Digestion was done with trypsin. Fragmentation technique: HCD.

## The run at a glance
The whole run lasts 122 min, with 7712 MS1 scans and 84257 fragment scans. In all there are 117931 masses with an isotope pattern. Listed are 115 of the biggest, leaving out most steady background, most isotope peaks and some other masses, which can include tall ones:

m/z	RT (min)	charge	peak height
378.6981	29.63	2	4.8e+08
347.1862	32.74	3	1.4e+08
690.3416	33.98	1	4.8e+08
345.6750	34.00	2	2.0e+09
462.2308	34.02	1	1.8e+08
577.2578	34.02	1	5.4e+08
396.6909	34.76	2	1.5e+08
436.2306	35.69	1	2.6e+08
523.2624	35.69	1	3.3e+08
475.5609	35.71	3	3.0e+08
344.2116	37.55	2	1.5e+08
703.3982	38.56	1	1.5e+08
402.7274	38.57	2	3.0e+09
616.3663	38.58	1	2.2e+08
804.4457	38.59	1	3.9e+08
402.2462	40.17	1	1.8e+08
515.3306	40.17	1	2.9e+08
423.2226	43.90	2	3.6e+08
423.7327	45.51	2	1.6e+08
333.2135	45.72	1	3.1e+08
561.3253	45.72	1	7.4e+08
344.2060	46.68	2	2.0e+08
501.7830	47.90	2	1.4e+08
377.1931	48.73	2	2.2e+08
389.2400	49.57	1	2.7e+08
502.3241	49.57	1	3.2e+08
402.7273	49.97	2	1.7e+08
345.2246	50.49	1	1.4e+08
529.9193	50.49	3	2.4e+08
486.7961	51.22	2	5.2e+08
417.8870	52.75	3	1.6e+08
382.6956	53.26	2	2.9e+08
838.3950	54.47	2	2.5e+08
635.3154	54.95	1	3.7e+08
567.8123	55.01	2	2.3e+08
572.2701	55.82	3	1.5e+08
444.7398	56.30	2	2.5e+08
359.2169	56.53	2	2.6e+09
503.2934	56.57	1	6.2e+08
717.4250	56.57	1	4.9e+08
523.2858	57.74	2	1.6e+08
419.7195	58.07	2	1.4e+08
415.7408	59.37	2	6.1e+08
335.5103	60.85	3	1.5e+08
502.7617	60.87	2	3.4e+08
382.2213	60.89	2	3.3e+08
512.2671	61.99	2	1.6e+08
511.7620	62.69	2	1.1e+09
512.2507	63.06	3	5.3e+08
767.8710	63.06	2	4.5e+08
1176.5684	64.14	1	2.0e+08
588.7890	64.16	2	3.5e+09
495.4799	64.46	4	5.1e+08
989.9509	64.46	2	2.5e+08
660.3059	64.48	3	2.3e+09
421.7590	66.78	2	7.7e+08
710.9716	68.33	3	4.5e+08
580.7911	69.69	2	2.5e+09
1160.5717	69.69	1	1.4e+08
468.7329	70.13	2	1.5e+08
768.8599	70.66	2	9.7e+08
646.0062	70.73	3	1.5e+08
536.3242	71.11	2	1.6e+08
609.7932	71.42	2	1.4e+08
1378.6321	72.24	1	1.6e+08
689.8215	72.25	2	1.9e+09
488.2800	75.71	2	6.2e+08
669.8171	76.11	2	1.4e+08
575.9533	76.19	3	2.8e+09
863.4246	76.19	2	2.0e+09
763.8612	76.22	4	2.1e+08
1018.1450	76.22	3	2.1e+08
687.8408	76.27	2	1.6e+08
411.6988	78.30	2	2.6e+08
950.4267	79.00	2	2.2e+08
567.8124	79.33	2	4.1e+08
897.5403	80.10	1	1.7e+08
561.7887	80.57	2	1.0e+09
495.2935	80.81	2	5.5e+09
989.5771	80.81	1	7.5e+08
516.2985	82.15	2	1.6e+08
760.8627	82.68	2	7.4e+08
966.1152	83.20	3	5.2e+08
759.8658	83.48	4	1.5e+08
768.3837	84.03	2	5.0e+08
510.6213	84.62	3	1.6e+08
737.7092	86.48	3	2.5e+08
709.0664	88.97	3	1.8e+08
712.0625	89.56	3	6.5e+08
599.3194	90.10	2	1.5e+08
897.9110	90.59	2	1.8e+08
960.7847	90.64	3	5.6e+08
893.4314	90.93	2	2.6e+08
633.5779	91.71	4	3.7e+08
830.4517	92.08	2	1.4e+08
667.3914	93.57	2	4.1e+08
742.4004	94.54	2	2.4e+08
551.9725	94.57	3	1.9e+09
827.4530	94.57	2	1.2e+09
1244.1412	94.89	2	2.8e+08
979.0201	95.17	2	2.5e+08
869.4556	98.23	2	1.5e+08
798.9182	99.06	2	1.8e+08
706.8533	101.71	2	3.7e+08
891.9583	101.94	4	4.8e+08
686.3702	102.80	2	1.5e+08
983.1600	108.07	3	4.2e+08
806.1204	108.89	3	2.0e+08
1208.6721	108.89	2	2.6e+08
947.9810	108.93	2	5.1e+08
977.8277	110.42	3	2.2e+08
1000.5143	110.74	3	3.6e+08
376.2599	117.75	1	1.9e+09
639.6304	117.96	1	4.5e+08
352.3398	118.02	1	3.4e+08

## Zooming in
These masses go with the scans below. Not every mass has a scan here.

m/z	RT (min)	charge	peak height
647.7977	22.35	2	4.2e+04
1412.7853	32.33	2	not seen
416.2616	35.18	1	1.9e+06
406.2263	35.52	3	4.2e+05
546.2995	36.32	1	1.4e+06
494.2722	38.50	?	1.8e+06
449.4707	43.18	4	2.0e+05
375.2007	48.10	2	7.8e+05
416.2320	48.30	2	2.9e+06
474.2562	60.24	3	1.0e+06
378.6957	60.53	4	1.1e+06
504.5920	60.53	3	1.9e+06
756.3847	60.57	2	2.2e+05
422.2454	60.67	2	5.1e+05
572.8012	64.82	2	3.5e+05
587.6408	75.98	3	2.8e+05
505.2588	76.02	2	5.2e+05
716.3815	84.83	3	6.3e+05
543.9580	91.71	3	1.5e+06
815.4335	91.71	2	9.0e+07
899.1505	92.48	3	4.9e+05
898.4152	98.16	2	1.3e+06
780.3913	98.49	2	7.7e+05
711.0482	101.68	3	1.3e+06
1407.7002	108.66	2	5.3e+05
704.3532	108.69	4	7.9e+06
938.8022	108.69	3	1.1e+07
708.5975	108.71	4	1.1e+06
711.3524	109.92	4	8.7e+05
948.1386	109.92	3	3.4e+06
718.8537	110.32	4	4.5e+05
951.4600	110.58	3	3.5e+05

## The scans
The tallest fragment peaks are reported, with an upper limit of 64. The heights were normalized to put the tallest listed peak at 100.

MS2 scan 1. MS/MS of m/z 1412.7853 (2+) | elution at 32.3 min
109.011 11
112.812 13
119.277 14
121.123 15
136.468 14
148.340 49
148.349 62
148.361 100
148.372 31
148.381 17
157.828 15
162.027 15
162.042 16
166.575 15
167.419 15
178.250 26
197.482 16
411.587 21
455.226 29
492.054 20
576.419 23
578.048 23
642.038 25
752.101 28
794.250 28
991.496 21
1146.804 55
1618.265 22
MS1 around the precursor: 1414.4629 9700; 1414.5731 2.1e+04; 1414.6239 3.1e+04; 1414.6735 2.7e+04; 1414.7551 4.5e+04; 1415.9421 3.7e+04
Fragment assignments: none made
Suggested sequence: unknown

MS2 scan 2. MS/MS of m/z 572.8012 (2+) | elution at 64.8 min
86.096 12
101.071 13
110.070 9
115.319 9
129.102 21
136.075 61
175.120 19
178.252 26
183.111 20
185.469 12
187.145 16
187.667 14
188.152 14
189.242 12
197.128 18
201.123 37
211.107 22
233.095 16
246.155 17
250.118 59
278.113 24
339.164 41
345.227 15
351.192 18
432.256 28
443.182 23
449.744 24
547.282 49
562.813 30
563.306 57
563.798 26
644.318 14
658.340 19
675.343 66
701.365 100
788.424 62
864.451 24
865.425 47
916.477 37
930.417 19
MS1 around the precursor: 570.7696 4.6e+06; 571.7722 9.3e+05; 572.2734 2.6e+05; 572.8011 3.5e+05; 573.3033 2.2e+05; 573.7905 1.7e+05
Fragment assignments: 86.096 Imm-L/I, 101.071 Imm-Q, 175.120 y1, 201.123 a2, 211.107 b2-H2O, 339.164 b3-H2O, 345.227 y3, 432.256 y4, 449.744 y8-H2O++, 547.282 y5, 563.798 precursor-H2O++, 675.343 y6, 788.424 y7, 916.477 y8
Suggested sequence: EVQLQDSGIR, very high

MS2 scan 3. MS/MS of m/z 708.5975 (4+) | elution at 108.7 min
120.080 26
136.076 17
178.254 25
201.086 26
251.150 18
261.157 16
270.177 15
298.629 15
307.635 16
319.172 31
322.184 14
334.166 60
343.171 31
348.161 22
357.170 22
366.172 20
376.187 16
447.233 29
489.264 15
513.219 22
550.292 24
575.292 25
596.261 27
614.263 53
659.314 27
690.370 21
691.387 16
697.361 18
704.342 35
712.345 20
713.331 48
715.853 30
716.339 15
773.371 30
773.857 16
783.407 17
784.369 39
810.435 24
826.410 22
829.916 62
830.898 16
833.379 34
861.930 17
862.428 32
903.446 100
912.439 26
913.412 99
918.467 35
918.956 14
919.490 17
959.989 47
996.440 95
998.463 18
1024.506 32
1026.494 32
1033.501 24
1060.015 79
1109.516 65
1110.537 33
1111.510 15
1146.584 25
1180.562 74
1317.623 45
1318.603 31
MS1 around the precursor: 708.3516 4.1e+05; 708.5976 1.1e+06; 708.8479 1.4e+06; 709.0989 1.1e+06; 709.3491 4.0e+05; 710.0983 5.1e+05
Fragment assignments: 120.080 Imm-F, 136.076 Imm-Y, 201.086 AE internal, 251.150 b2, 298.629 b5-H2O++, 307.635 b5++, 319.172 y3, 348.161 M(ox)TV internal, 357.170 b6++, 376.187 FLD internal, 447.233 y4, 513.219 b4, 575.292 y5, 614.263 b5, 659.314 y11++, 704.342 y6, 713.331 b6, 715.853 y12++, 773.371 y13++, 784.369 b7, 826.410 b14++, 829.916 y14++, 833.379 y7, 861.930 b15++, 862.428 b15++ isotope, 903.446 y15++, 913.412 b8, 918.467 b16++, 959.989 y16++, 996.440 y8, 1024.506 y17++, 1026.494 b9, 1060.015 y18++, 1109.516 y9, 1180.562 y10, 1317.623 y11
Suggested sequence: HLN(deam)M(ox)TVAELFLDIHAIYEEQQGSR, very high

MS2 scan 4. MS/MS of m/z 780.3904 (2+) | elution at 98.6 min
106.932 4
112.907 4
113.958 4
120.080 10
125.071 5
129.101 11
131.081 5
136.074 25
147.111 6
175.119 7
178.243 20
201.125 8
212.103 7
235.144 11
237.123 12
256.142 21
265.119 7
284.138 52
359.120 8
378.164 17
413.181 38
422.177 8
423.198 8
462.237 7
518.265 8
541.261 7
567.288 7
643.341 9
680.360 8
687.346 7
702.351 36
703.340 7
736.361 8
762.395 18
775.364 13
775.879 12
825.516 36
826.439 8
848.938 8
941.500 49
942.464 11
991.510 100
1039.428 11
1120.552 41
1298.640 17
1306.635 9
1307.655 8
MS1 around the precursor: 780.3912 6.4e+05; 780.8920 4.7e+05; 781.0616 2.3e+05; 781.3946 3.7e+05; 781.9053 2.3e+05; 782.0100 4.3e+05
Fragment assignments: 129.101 a2, 136.074 Imm-Y, 147.111 y1, 201.125 y2-NH3, 413.181 PWE internal, 567.288 y5, 680.360 y6, 702.351 y12++, 991.510 y9, 1120.552 y10, 1306.635 y11
Suggested sequence: GVPWEPVDLEGYAK, very high

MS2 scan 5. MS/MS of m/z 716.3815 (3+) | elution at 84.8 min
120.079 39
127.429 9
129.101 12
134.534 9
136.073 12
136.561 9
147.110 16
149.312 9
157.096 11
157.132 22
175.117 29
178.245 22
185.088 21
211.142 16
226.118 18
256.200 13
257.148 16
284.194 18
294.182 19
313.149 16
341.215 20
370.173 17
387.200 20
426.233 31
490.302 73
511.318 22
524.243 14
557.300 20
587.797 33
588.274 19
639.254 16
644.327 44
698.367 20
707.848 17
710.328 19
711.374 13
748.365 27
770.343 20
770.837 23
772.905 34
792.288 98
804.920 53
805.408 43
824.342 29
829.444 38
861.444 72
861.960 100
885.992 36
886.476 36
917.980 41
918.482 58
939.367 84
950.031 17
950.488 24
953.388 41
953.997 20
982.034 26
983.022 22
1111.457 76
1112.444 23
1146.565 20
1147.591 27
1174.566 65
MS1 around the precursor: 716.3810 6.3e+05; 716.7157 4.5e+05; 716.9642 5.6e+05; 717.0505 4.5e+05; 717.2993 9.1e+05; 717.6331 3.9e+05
Fragment assignments: none made
Suggested sequence: no peptide assigned

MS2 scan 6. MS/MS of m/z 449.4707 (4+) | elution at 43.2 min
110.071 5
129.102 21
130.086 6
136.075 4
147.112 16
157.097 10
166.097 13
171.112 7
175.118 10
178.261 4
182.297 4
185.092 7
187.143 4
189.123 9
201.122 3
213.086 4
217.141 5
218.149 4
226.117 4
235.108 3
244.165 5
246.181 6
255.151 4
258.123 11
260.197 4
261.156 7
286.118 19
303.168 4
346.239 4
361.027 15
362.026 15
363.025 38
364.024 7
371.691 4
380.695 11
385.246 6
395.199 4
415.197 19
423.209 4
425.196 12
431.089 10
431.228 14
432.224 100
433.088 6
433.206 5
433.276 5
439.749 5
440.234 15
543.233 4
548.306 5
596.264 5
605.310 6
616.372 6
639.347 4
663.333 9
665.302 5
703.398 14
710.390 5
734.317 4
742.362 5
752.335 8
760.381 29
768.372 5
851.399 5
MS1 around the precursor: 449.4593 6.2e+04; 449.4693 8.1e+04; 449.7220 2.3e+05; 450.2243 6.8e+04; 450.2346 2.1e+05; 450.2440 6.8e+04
Fragment assignments: 110.071 Imm-H, 129.102 y1-H2O, 130.086 y1-NH3, 147.112 y1, 157.097 a2, 185.092 b2, 201.122 y2-NH3, 217.141 y4++, 218.149 y2, 371.691 y7-H2O++, 380.695 y7++, 433.276 y4, 548.306 y5, 663.333 y6, 760.381 y7
Suggested sequence: SPSVAHNENVPDDSKAK, very high

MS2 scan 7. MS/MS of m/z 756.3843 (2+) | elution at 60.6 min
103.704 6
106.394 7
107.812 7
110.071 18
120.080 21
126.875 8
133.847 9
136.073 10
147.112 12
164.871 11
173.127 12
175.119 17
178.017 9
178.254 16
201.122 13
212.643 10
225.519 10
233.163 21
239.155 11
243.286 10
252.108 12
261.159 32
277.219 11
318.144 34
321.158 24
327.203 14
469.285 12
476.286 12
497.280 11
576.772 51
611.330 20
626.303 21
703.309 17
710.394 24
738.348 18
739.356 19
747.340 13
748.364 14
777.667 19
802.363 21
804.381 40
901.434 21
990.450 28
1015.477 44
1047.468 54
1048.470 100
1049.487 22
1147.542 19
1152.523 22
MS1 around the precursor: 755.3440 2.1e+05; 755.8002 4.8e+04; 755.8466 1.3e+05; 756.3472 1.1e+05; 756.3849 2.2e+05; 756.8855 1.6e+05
Fragment assignments: 110.071 Imm-H, 120.080 Imm-F, 147.112 y1, 233.163 a2, 261.159 b2, 321.158 y2, 497.280 b4, 576.772 y9++, 611.330 b5, 626.303 y10++, 703.309 y5, 710.394 b6, 802.363 y6, 901.434 y7, 1015.477 y8, 1152.523 y9
Suggested sequence: LFVHNVVC[+71.0371]HAC[+71.0371]K, high

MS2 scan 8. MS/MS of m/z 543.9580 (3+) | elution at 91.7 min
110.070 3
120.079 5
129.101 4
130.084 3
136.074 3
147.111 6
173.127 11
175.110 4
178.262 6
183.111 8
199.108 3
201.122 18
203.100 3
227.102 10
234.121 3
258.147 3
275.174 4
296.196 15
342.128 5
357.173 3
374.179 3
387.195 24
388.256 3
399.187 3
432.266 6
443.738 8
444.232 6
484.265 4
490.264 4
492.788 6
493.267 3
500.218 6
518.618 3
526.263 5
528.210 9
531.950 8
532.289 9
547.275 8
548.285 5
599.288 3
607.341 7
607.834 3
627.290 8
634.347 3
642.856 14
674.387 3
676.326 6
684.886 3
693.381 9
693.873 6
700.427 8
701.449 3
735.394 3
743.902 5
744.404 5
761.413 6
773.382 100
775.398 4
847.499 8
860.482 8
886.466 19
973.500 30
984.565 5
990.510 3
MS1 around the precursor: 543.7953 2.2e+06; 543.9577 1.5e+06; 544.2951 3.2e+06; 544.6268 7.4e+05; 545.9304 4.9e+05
Fragment assignments: 110.070 Imm-H, 120.079 Imm-F, 129.101 y1-H2O, 130.084 y1-NH3, 147.111 y1, 227.102 b2-H2O, 258.147 y2-NH3, 275.174 y2, 388.256 y3, 399.187 b4-H2O, 484.265 y8-NH3++, 492.788 y8++, 607.341 y10++, 634.347 y11-NH3++, 642.856 y11++, 693.381 y12++, 700.427 y6, 735.394 y13-NH3++, 743.902 y13++, 744.404 y13++ isotope, 847.499 y7, 984.565 y8
Suggested sequence: (ac)-TTTATQHFAQLLQK, very high
Another precursor seems to contribute: ISLPEDWVK (2+), giving 201.122 b2, 676.326 y5, 773.382 y6, 886.466 y7, 973.500 y8

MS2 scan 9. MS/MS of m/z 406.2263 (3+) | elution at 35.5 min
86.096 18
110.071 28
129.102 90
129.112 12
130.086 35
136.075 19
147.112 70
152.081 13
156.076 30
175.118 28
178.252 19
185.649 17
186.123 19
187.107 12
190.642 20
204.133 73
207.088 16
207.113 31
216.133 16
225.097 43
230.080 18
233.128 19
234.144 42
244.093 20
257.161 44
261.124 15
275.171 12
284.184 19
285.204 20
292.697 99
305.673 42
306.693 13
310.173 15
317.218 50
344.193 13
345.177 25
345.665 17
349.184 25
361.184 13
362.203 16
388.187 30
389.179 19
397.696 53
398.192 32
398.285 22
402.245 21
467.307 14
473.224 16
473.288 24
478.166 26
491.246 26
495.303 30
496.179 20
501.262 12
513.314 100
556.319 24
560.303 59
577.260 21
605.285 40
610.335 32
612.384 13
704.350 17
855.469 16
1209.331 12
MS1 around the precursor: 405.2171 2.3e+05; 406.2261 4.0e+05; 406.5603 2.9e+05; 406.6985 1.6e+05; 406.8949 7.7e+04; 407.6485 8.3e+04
Fragment assignments: 86.096 Imm-L/I, 129.102 y1-H2O, 129.112 a1, 130.086 y1-NH3, 147.112 y1, 190.642 b3-H2O++, 216.133 y2-H2O, 234.144 y2, 257.161 b4++, 285.204 b2, 306.693 b5++, 344.193 y3-H2O, 345.177 y3-NH3, 362.203 y3, 398.285 b3, 491.246 y4, 495.303 b4-H2O, 513.314 b4, 605.285 y5, 612.384 b5, 704.350 y6, 855.469 b7
Suggested sequence: RKIDVNEQSK, very high

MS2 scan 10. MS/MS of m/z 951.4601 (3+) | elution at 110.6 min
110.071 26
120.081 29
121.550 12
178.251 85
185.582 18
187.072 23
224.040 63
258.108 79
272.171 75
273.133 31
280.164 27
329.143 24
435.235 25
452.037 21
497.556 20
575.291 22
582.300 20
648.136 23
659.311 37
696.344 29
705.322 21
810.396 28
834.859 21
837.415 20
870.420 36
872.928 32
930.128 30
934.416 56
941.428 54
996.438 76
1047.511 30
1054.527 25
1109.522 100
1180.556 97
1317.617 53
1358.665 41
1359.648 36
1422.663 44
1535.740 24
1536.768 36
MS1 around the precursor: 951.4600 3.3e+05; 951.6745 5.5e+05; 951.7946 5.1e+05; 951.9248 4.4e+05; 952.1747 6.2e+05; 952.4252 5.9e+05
Fragment assignments: 110.071 Imm-H, 120.081 Imm-F, 575.291 y5, 659.311 y11++, 930.128 precursor-CH4SO+++, 996.438 y8, 1109.522 y9, 1180.556 y10, 1317.617 y11, 1358.665 b12-CH4SO, 1422.663 b12, 1535.740 b13
Suggested sequence: HLNM(ox)TVAELFLDIHAIYEEQQGSR + a sodium ion in place of a proton (+21.982 Da) (site open), low

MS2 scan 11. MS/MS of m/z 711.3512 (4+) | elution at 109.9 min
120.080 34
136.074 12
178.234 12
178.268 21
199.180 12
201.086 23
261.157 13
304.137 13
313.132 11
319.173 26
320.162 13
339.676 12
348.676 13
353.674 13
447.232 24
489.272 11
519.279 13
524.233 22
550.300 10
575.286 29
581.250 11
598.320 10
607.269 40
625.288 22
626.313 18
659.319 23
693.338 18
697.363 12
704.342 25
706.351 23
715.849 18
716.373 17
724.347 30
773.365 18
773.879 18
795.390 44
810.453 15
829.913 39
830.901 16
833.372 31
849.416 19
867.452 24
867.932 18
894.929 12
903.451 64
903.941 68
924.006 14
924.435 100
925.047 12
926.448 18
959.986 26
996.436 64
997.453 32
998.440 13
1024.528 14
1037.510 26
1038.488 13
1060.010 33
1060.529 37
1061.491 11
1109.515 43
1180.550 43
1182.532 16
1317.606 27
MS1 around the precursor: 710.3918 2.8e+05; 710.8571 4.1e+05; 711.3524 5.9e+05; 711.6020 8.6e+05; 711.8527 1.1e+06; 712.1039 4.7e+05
Relative to scan 3, this peptide measures about 11.01 Da heavier. Recurring here: that scan's y11++, y12++, y13++, y14++, y15++, y16++, y17++ and y18++. Moved by the same mass: that scan's b4 to 524.233, b5 to 625.288, b6 to 724.347, b7 to 795.390, b8 to 924.435.
Fragment assignments: 120.080 Imm-F, 136.074 Imm-Y, 201.086 AE internal, 304.137 b5-H2O++, 319.173 y3, 353.674 b6-H2O++, 447.232 y4, 489.272 LFLD internal, 524.233 b4, 575.286 y5, 607.269 b5-H2O, 625.288 b5, 659.319 y11++, 704.342 y6, 715.849 y12++, 724.347 b6, 773.365 y13++, 795.390 b7, 829.913 y14++, 833.372 y7, 867.452 b15++, 894.929 y15-NH3++, 903.451 y15++, 924.435 b8, 959.986 y16++, 996.436 y8, 1024.528 y17++, 1037.510 b9, 1060.010 y18++, 1109.515 y9, 1180.550 y10, 1317.606 y11
Suggested sequence: (fo)-HLNMTVAELFLDIHAIYEEQQGSR, moderate

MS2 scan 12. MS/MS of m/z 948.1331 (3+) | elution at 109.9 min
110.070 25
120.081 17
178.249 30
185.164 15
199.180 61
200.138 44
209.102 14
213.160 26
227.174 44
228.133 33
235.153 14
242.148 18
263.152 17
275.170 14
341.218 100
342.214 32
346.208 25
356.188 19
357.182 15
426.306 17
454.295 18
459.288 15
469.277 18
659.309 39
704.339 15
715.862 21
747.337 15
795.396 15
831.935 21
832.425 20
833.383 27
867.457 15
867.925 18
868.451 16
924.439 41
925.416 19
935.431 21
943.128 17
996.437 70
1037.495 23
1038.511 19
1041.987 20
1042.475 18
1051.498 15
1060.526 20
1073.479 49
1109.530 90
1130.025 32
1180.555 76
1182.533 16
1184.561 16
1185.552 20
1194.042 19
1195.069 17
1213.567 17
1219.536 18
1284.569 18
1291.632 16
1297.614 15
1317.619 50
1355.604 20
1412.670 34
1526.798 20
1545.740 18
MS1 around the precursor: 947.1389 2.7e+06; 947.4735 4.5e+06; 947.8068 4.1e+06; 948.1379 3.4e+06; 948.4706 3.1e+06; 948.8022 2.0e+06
Fragment assignments: 110.070 Imm-H, 120.081 Imm-F, 659.309 y11++, 704.339 y6, 715.862 y12++, 795.396 b7, 831.935 b14++, 833.383 y7, 867.457 b15++, 924.439 b8, 996.437 y8, 1037.495 b9, 1051.498 y18-NH3++, 1109.530 y9, 1180.555 y10, 1184.561 b10, 1317.619 y11, 1412.670 b12, 1545.740 y13
Suggested sequence: HLNMT(fo)VAELFLDIHAIYEEQQGSR, low / (fo)-HLNMTVAELFLDIHAIYEEQQGSR, very low

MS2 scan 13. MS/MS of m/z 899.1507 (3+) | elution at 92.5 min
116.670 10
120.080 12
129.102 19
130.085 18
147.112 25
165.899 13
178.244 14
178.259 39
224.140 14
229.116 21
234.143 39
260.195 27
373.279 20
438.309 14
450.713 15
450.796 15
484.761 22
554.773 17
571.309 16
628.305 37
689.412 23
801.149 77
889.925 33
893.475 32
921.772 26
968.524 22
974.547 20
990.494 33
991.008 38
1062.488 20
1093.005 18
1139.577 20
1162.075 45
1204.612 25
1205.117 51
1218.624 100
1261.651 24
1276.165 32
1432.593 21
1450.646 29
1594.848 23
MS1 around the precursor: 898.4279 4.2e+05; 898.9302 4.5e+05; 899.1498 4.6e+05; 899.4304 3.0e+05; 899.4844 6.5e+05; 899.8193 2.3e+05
Fragment assignments: 129.102 y1-H2O, 130.085 y1-NH3, 147.112 y1, 229.116 DL internal, 260.195 y2, 373.279 y3, 484.761 b8++, 628.305 b5, 893.475 precursor-NH3+++, 968.524 b8, 990.494 b17++, 1162.075 b21++, 1204.612 y22-H2O++, 1205.117 y22-NH3++, 1218.624 b22++
Suggested sequence: IRNEDLLNLNVALDDRN(deam)GQSALIK, moderate / IRNEDLLNLN(deam)VALDDRNGQSALIK, very low

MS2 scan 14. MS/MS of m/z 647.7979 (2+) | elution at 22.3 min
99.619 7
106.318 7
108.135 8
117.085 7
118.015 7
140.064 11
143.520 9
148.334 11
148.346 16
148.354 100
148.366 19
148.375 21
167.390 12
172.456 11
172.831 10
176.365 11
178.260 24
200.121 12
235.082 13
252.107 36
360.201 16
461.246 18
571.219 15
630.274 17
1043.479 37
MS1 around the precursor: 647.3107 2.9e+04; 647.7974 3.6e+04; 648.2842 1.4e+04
Fragment assignments: 235.082 b2-NH3, 252.107 b2, 630.274 b6-H2O, 1043.479 y10
Suggested sequence: NHPANNSNNANK, low

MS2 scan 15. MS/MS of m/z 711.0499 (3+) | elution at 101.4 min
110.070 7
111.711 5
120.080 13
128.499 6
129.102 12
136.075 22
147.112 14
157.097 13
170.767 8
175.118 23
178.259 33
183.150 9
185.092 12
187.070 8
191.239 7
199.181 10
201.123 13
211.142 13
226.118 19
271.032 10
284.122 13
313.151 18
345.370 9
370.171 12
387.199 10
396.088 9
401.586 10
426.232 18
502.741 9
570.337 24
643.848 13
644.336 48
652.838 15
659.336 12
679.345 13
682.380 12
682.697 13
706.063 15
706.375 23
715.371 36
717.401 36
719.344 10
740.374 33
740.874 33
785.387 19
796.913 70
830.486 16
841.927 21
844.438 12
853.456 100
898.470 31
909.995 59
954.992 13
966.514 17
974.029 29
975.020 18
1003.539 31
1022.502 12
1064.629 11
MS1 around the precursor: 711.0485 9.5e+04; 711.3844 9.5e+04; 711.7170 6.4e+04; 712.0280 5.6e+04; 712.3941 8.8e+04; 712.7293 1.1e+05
Fragment assignments: none made
Suggested sequence: not identified

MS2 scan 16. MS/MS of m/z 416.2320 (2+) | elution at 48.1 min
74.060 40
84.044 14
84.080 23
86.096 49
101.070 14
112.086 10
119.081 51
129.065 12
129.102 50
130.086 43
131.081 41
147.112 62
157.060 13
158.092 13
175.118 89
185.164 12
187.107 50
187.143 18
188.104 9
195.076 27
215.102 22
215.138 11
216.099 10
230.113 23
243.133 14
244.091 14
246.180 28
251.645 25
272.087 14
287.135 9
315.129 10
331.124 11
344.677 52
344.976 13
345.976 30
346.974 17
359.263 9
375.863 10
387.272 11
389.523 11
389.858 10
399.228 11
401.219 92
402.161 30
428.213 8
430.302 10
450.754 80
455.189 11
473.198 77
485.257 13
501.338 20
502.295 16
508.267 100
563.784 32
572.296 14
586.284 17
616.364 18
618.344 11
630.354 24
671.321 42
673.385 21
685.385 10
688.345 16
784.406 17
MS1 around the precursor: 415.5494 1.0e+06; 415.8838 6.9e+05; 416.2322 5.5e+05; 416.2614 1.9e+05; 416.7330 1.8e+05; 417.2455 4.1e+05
Fragment assignments: 84.044 Imm-E-H2O, 84.080 Imm-K-NH3, 86.096 Imm-L/I, 101.070 Imm-Q, 129.102 y1-H2O, 130.086 y1-NH3, 147.112 y1, 188.104 a3, 216.099 b3, 359.263 y3, 455.189 b5-H2O, 473.198 b5, 616.364 y5
Suggested sequence: SGAEQVIK, moderate

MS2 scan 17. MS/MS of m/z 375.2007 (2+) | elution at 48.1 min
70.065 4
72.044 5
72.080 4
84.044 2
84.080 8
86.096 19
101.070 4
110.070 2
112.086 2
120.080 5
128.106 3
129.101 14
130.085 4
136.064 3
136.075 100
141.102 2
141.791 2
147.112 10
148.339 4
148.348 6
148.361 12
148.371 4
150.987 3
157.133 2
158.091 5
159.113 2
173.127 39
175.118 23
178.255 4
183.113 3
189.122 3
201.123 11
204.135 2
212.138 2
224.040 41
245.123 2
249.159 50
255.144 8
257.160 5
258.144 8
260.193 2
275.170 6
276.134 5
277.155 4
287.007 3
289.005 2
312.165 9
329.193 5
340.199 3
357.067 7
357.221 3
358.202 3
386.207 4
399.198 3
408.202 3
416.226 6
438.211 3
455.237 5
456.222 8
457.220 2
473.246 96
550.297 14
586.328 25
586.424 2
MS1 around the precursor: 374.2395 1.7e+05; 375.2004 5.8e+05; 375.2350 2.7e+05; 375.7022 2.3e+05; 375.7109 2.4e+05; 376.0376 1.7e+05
Fragment assignments: 70.065 Imm-P, 86.096 Imm-L/I, 112.086 Imm-R-NH3, 136.075 Imm-Y, 158.091 y1-NH3, 175.118 y1, 249.159 a2, 255.144 y2-NH3, 258.144 LGS internal, 277.155 b2, 312.165 y3-NH3, 329.193 y3, 399.198 y4-NH3, 416.226 y4, 455.237 y5-H2O, 456.222 y5-NH3, 473.246 y5, 586.328 y6
Suggested sequence: YLGSGPR, very high

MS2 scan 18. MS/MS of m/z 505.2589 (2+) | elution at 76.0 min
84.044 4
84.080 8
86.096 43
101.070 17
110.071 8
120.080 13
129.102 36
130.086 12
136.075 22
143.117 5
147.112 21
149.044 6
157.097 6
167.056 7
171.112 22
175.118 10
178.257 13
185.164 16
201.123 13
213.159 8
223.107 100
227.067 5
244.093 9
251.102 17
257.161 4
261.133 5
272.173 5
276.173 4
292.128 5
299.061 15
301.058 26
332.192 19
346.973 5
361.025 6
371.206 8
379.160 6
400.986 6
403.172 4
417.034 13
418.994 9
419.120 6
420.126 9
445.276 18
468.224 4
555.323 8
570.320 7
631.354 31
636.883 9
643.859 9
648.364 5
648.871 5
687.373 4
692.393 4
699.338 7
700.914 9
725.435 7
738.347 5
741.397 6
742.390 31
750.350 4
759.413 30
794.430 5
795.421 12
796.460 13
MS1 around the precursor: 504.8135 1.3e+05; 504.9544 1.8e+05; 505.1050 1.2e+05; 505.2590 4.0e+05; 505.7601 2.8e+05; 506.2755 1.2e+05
Fragment assignments: 84.044 Imm-Q-NH3, 84.080 Imm-K-NH3, 86.096 Imm-L/I, 101.070 Imm-Q, 129.102 y1-H2O, 130.086 y1-NH3, 136.075 Imm-Y, 143.117 LG-CO internal, 147.112 y1, 171.112 LG internal, 223.107 a2, 251.102 b2, 257.161 y2-H2O, 292.128 YQ internal, 332.192 y3, 379.160 b3, 445.276 y4, 631.354 y5, 742.390 y6-NH3, 759.413 y6
Suggested sequence: SYQWLGQK, very high

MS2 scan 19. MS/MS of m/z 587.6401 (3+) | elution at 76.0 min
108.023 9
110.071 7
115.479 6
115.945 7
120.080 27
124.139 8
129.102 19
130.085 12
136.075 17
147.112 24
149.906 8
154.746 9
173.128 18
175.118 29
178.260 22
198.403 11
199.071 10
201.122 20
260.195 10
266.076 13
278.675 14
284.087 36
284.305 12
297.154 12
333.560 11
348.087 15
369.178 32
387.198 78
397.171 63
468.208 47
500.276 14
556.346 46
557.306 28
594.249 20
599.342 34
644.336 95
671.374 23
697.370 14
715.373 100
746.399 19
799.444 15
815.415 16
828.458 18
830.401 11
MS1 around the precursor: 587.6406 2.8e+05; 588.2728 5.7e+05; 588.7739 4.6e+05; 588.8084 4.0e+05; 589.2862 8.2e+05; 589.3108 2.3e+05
Fragment assignments: 120.080 Imm-F, 129.102 y1-H2O, 130.085 y1-NH3, 147.112 y1, 260.195 y2, 278.675 y5++, 297.154 PAQ internal, 500.276 b4, 556.346 y5, 599.342 b5, 671.374 y6, 746.399 b6, 799.444 y7, 815.415 b7-H2O
Suggested sequence: KLEEVFSEQDPAQLK, very high

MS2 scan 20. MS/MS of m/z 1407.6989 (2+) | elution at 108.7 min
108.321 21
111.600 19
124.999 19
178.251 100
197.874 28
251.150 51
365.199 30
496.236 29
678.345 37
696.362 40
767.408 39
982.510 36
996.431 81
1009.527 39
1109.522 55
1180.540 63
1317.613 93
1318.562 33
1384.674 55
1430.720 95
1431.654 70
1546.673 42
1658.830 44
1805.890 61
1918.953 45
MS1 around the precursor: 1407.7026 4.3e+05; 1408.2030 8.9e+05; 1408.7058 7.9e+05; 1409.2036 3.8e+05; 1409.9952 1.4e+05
Against scan 3, this peptide measures about 16.98 Da lighter. Recurring here: scan 3's b2, y8, y9, y10 and y11. Shifted by that mass: that scan's b4 to 496.236, b6 to 696.362, b9 to 1009.527.
Fragment assignments: 251.150 b2, 365.199 b3, 496.236 b4, 678.345 b6-H2O, 696.362 b6, 982.510 b17-H2O++, 996.431 y8, 1009.527 b9, 1109.522 y9, 1180.540 y10, 1317.613 y11, 1384.674 b12, 1430.720 y12, 1658.830 y14, 1805.890 y15, 1918.953 y16
Suggested sequence: HLNMTVAELFLDIHAIYEEQQGSR, very high

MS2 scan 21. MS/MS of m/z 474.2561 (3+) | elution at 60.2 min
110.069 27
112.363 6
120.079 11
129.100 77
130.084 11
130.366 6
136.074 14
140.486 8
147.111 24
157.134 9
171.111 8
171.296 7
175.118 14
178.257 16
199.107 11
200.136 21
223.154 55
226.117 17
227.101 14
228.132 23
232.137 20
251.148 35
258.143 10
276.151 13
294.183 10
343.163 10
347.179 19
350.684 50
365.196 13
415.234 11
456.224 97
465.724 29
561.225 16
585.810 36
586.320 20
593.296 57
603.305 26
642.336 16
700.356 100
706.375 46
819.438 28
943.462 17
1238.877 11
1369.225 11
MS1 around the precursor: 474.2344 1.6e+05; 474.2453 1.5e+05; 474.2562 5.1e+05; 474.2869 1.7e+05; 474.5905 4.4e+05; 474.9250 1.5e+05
Fragment assignments: 110.069 Imm-H, 175.118 y1, 199.107 PE-CO internal, 200.136 IN-CO internal, 223.154 a2, 227.101 PE internal, 228.132 IN internal, 232.137 y2, 251.148 b2, 343.163 y3-H2O, 347.179 b3-H2O, 350.684 y6++, 365.196 b3, 585.810 y10++, 586.320 b10-H2O++, 593.296 b5, 603.305 y5, 642.336 y11++, 700.356 y6, 943.462 y8
Suggested sequence: HINIDKPELEGR, very high

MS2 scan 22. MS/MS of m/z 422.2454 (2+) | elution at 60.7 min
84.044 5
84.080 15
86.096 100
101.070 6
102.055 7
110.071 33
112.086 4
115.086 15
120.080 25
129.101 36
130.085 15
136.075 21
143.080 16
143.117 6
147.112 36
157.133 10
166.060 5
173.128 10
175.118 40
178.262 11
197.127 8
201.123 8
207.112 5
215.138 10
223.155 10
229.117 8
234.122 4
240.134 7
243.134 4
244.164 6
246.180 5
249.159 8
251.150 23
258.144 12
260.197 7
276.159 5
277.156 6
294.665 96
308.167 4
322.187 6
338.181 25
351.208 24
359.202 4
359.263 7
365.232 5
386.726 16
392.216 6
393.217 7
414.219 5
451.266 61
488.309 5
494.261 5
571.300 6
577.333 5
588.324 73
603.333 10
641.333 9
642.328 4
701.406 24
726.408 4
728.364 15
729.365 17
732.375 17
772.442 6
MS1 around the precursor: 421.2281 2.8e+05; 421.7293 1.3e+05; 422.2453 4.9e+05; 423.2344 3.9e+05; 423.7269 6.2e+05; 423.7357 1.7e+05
Fragment assignments: 86.096 Imm-L/I, 110.071 Imm-H, 112.086 Imm-R-NH3, 115.086 a2, 136.075 Imm-Y, 143.080 b2, 175.118 y1, 223.155 LH-CO internal, 249.159 LY-CO internal, 251.150 LH internal, 277.156 LY internal, 294.665 y4++, 322.187 ALH internal, 338.181 y2, 351.208 y5++, 386.726 y6++, 451.266 y3, 571.300 y4-NH3, 588.324 y4, 701.406 y5, 772.442 y6
Suggested sequence: AALHLYR, very high

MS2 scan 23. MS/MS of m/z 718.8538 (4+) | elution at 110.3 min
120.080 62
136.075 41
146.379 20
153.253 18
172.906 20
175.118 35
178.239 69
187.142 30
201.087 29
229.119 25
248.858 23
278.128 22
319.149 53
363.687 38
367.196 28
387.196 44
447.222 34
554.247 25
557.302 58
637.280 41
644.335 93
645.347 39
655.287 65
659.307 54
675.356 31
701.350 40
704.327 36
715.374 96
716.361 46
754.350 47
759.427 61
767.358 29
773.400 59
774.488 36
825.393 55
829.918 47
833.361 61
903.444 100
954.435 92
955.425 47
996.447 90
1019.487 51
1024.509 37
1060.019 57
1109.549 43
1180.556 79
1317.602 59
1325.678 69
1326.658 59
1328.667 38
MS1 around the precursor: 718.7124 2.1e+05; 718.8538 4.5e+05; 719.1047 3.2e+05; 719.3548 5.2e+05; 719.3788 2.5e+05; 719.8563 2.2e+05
Compared with scan 3, the neutral mass is about 41.03 Da heavier. Shared peaks include that scan's y8, y10, y11, y11++, y14++, y15++, y17++ and y18++. Shifted by that mass: scan 3's b4 to 554.247, b5 to 655.287, b6 to 754.350, b7 to 825.393, b8 to 954.435.
Fragment assignments: 120.080 Imm-F, 136.075 Imm-Y, 175.118 y1, 201.087 AE internal, 229.119 LD internal, 554.247 b4, 637.280 b5-H2O, 655.287 b5, 659.307 y11++, 704.327 y6, 754.350 b6, 825.393 b7, 829.918 y14++, 833.361 y7, 903.444 y15++, 954.435 b8, 996.447 y8, 1024.509 y17++, 1060.019 y18++, 1109.549 y19++, 1180.556 y10, 1317.602 y11
Suggested sequence: (ac)-HLNM(ox)TVAELFLDIHAIYEEQQGSR, high

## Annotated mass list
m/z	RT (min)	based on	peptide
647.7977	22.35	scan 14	NHPANNSNNANK (uncertain)
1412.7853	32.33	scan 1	unknown
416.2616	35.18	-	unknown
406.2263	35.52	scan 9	RKIDVNEQSK
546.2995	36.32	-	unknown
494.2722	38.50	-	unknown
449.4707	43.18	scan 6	SPSVAHNENVPDDSKAK
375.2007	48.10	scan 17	YLGSGPR
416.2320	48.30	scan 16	SGAEQVIK (uncertain)
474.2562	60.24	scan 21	HINIDKPELEGR
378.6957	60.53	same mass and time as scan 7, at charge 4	LFVHNVVC[+71.0371]HAC[+71.0371]K
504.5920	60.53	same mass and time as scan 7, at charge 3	LFVHNVVC[+71.0371]HAC[+71.0371]K
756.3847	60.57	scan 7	LFVHNVVC[+71.0371]HAC[+71.0371]K
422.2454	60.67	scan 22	AALHLYR
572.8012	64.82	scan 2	EVQLQDSGIR
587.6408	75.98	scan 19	KLEEVFSEQDPAQLK
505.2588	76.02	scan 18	SYQWLGQK
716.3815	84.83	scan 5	unknown
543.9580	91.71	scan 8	(ac)-TTTATQHFAQLLQK
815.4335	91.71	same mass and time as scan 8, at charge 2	(ac)-TTTATQHFAQLLQK
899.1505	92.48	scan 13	IRNEDLLNLNVALDDRN(deam)GQSALIK (site uncertain)
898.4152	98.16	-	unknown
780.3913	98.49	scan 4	GVPWEPVDLEGYAK
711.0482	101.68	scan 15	unknown
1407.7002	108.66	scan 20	HLNMTVAELFLDIHAIYEEQQGSR
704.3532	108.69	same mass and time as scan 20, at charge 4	HLNMTVAELFLDIHAIYEEQQGSR
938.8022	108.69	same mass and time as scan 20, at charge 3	HLNMTVAELFLDIHAIYEEQQGSR
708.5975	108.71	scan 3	HLN(deam)M(ox)TVAELFLDIHAIYEEQQGSR
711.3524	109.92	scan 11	(fo)-HLNMTVAELFLDIHAIYEEQQGSR (uncertain)
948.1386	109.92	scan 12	HLNMT(fo)VAELFLDIHAIYEEQQGSR (only a guess)
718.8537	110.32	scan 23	(ac)-HLNM(ox)TVAELFLDIHAIYEEQQGSR
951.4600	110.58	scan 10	HLNM(ox)TVAELFLDIHAIYEEQQGSR and a sodium ion in place of a proton (+21.982 Da), position not fixed by the fragments (only a guess)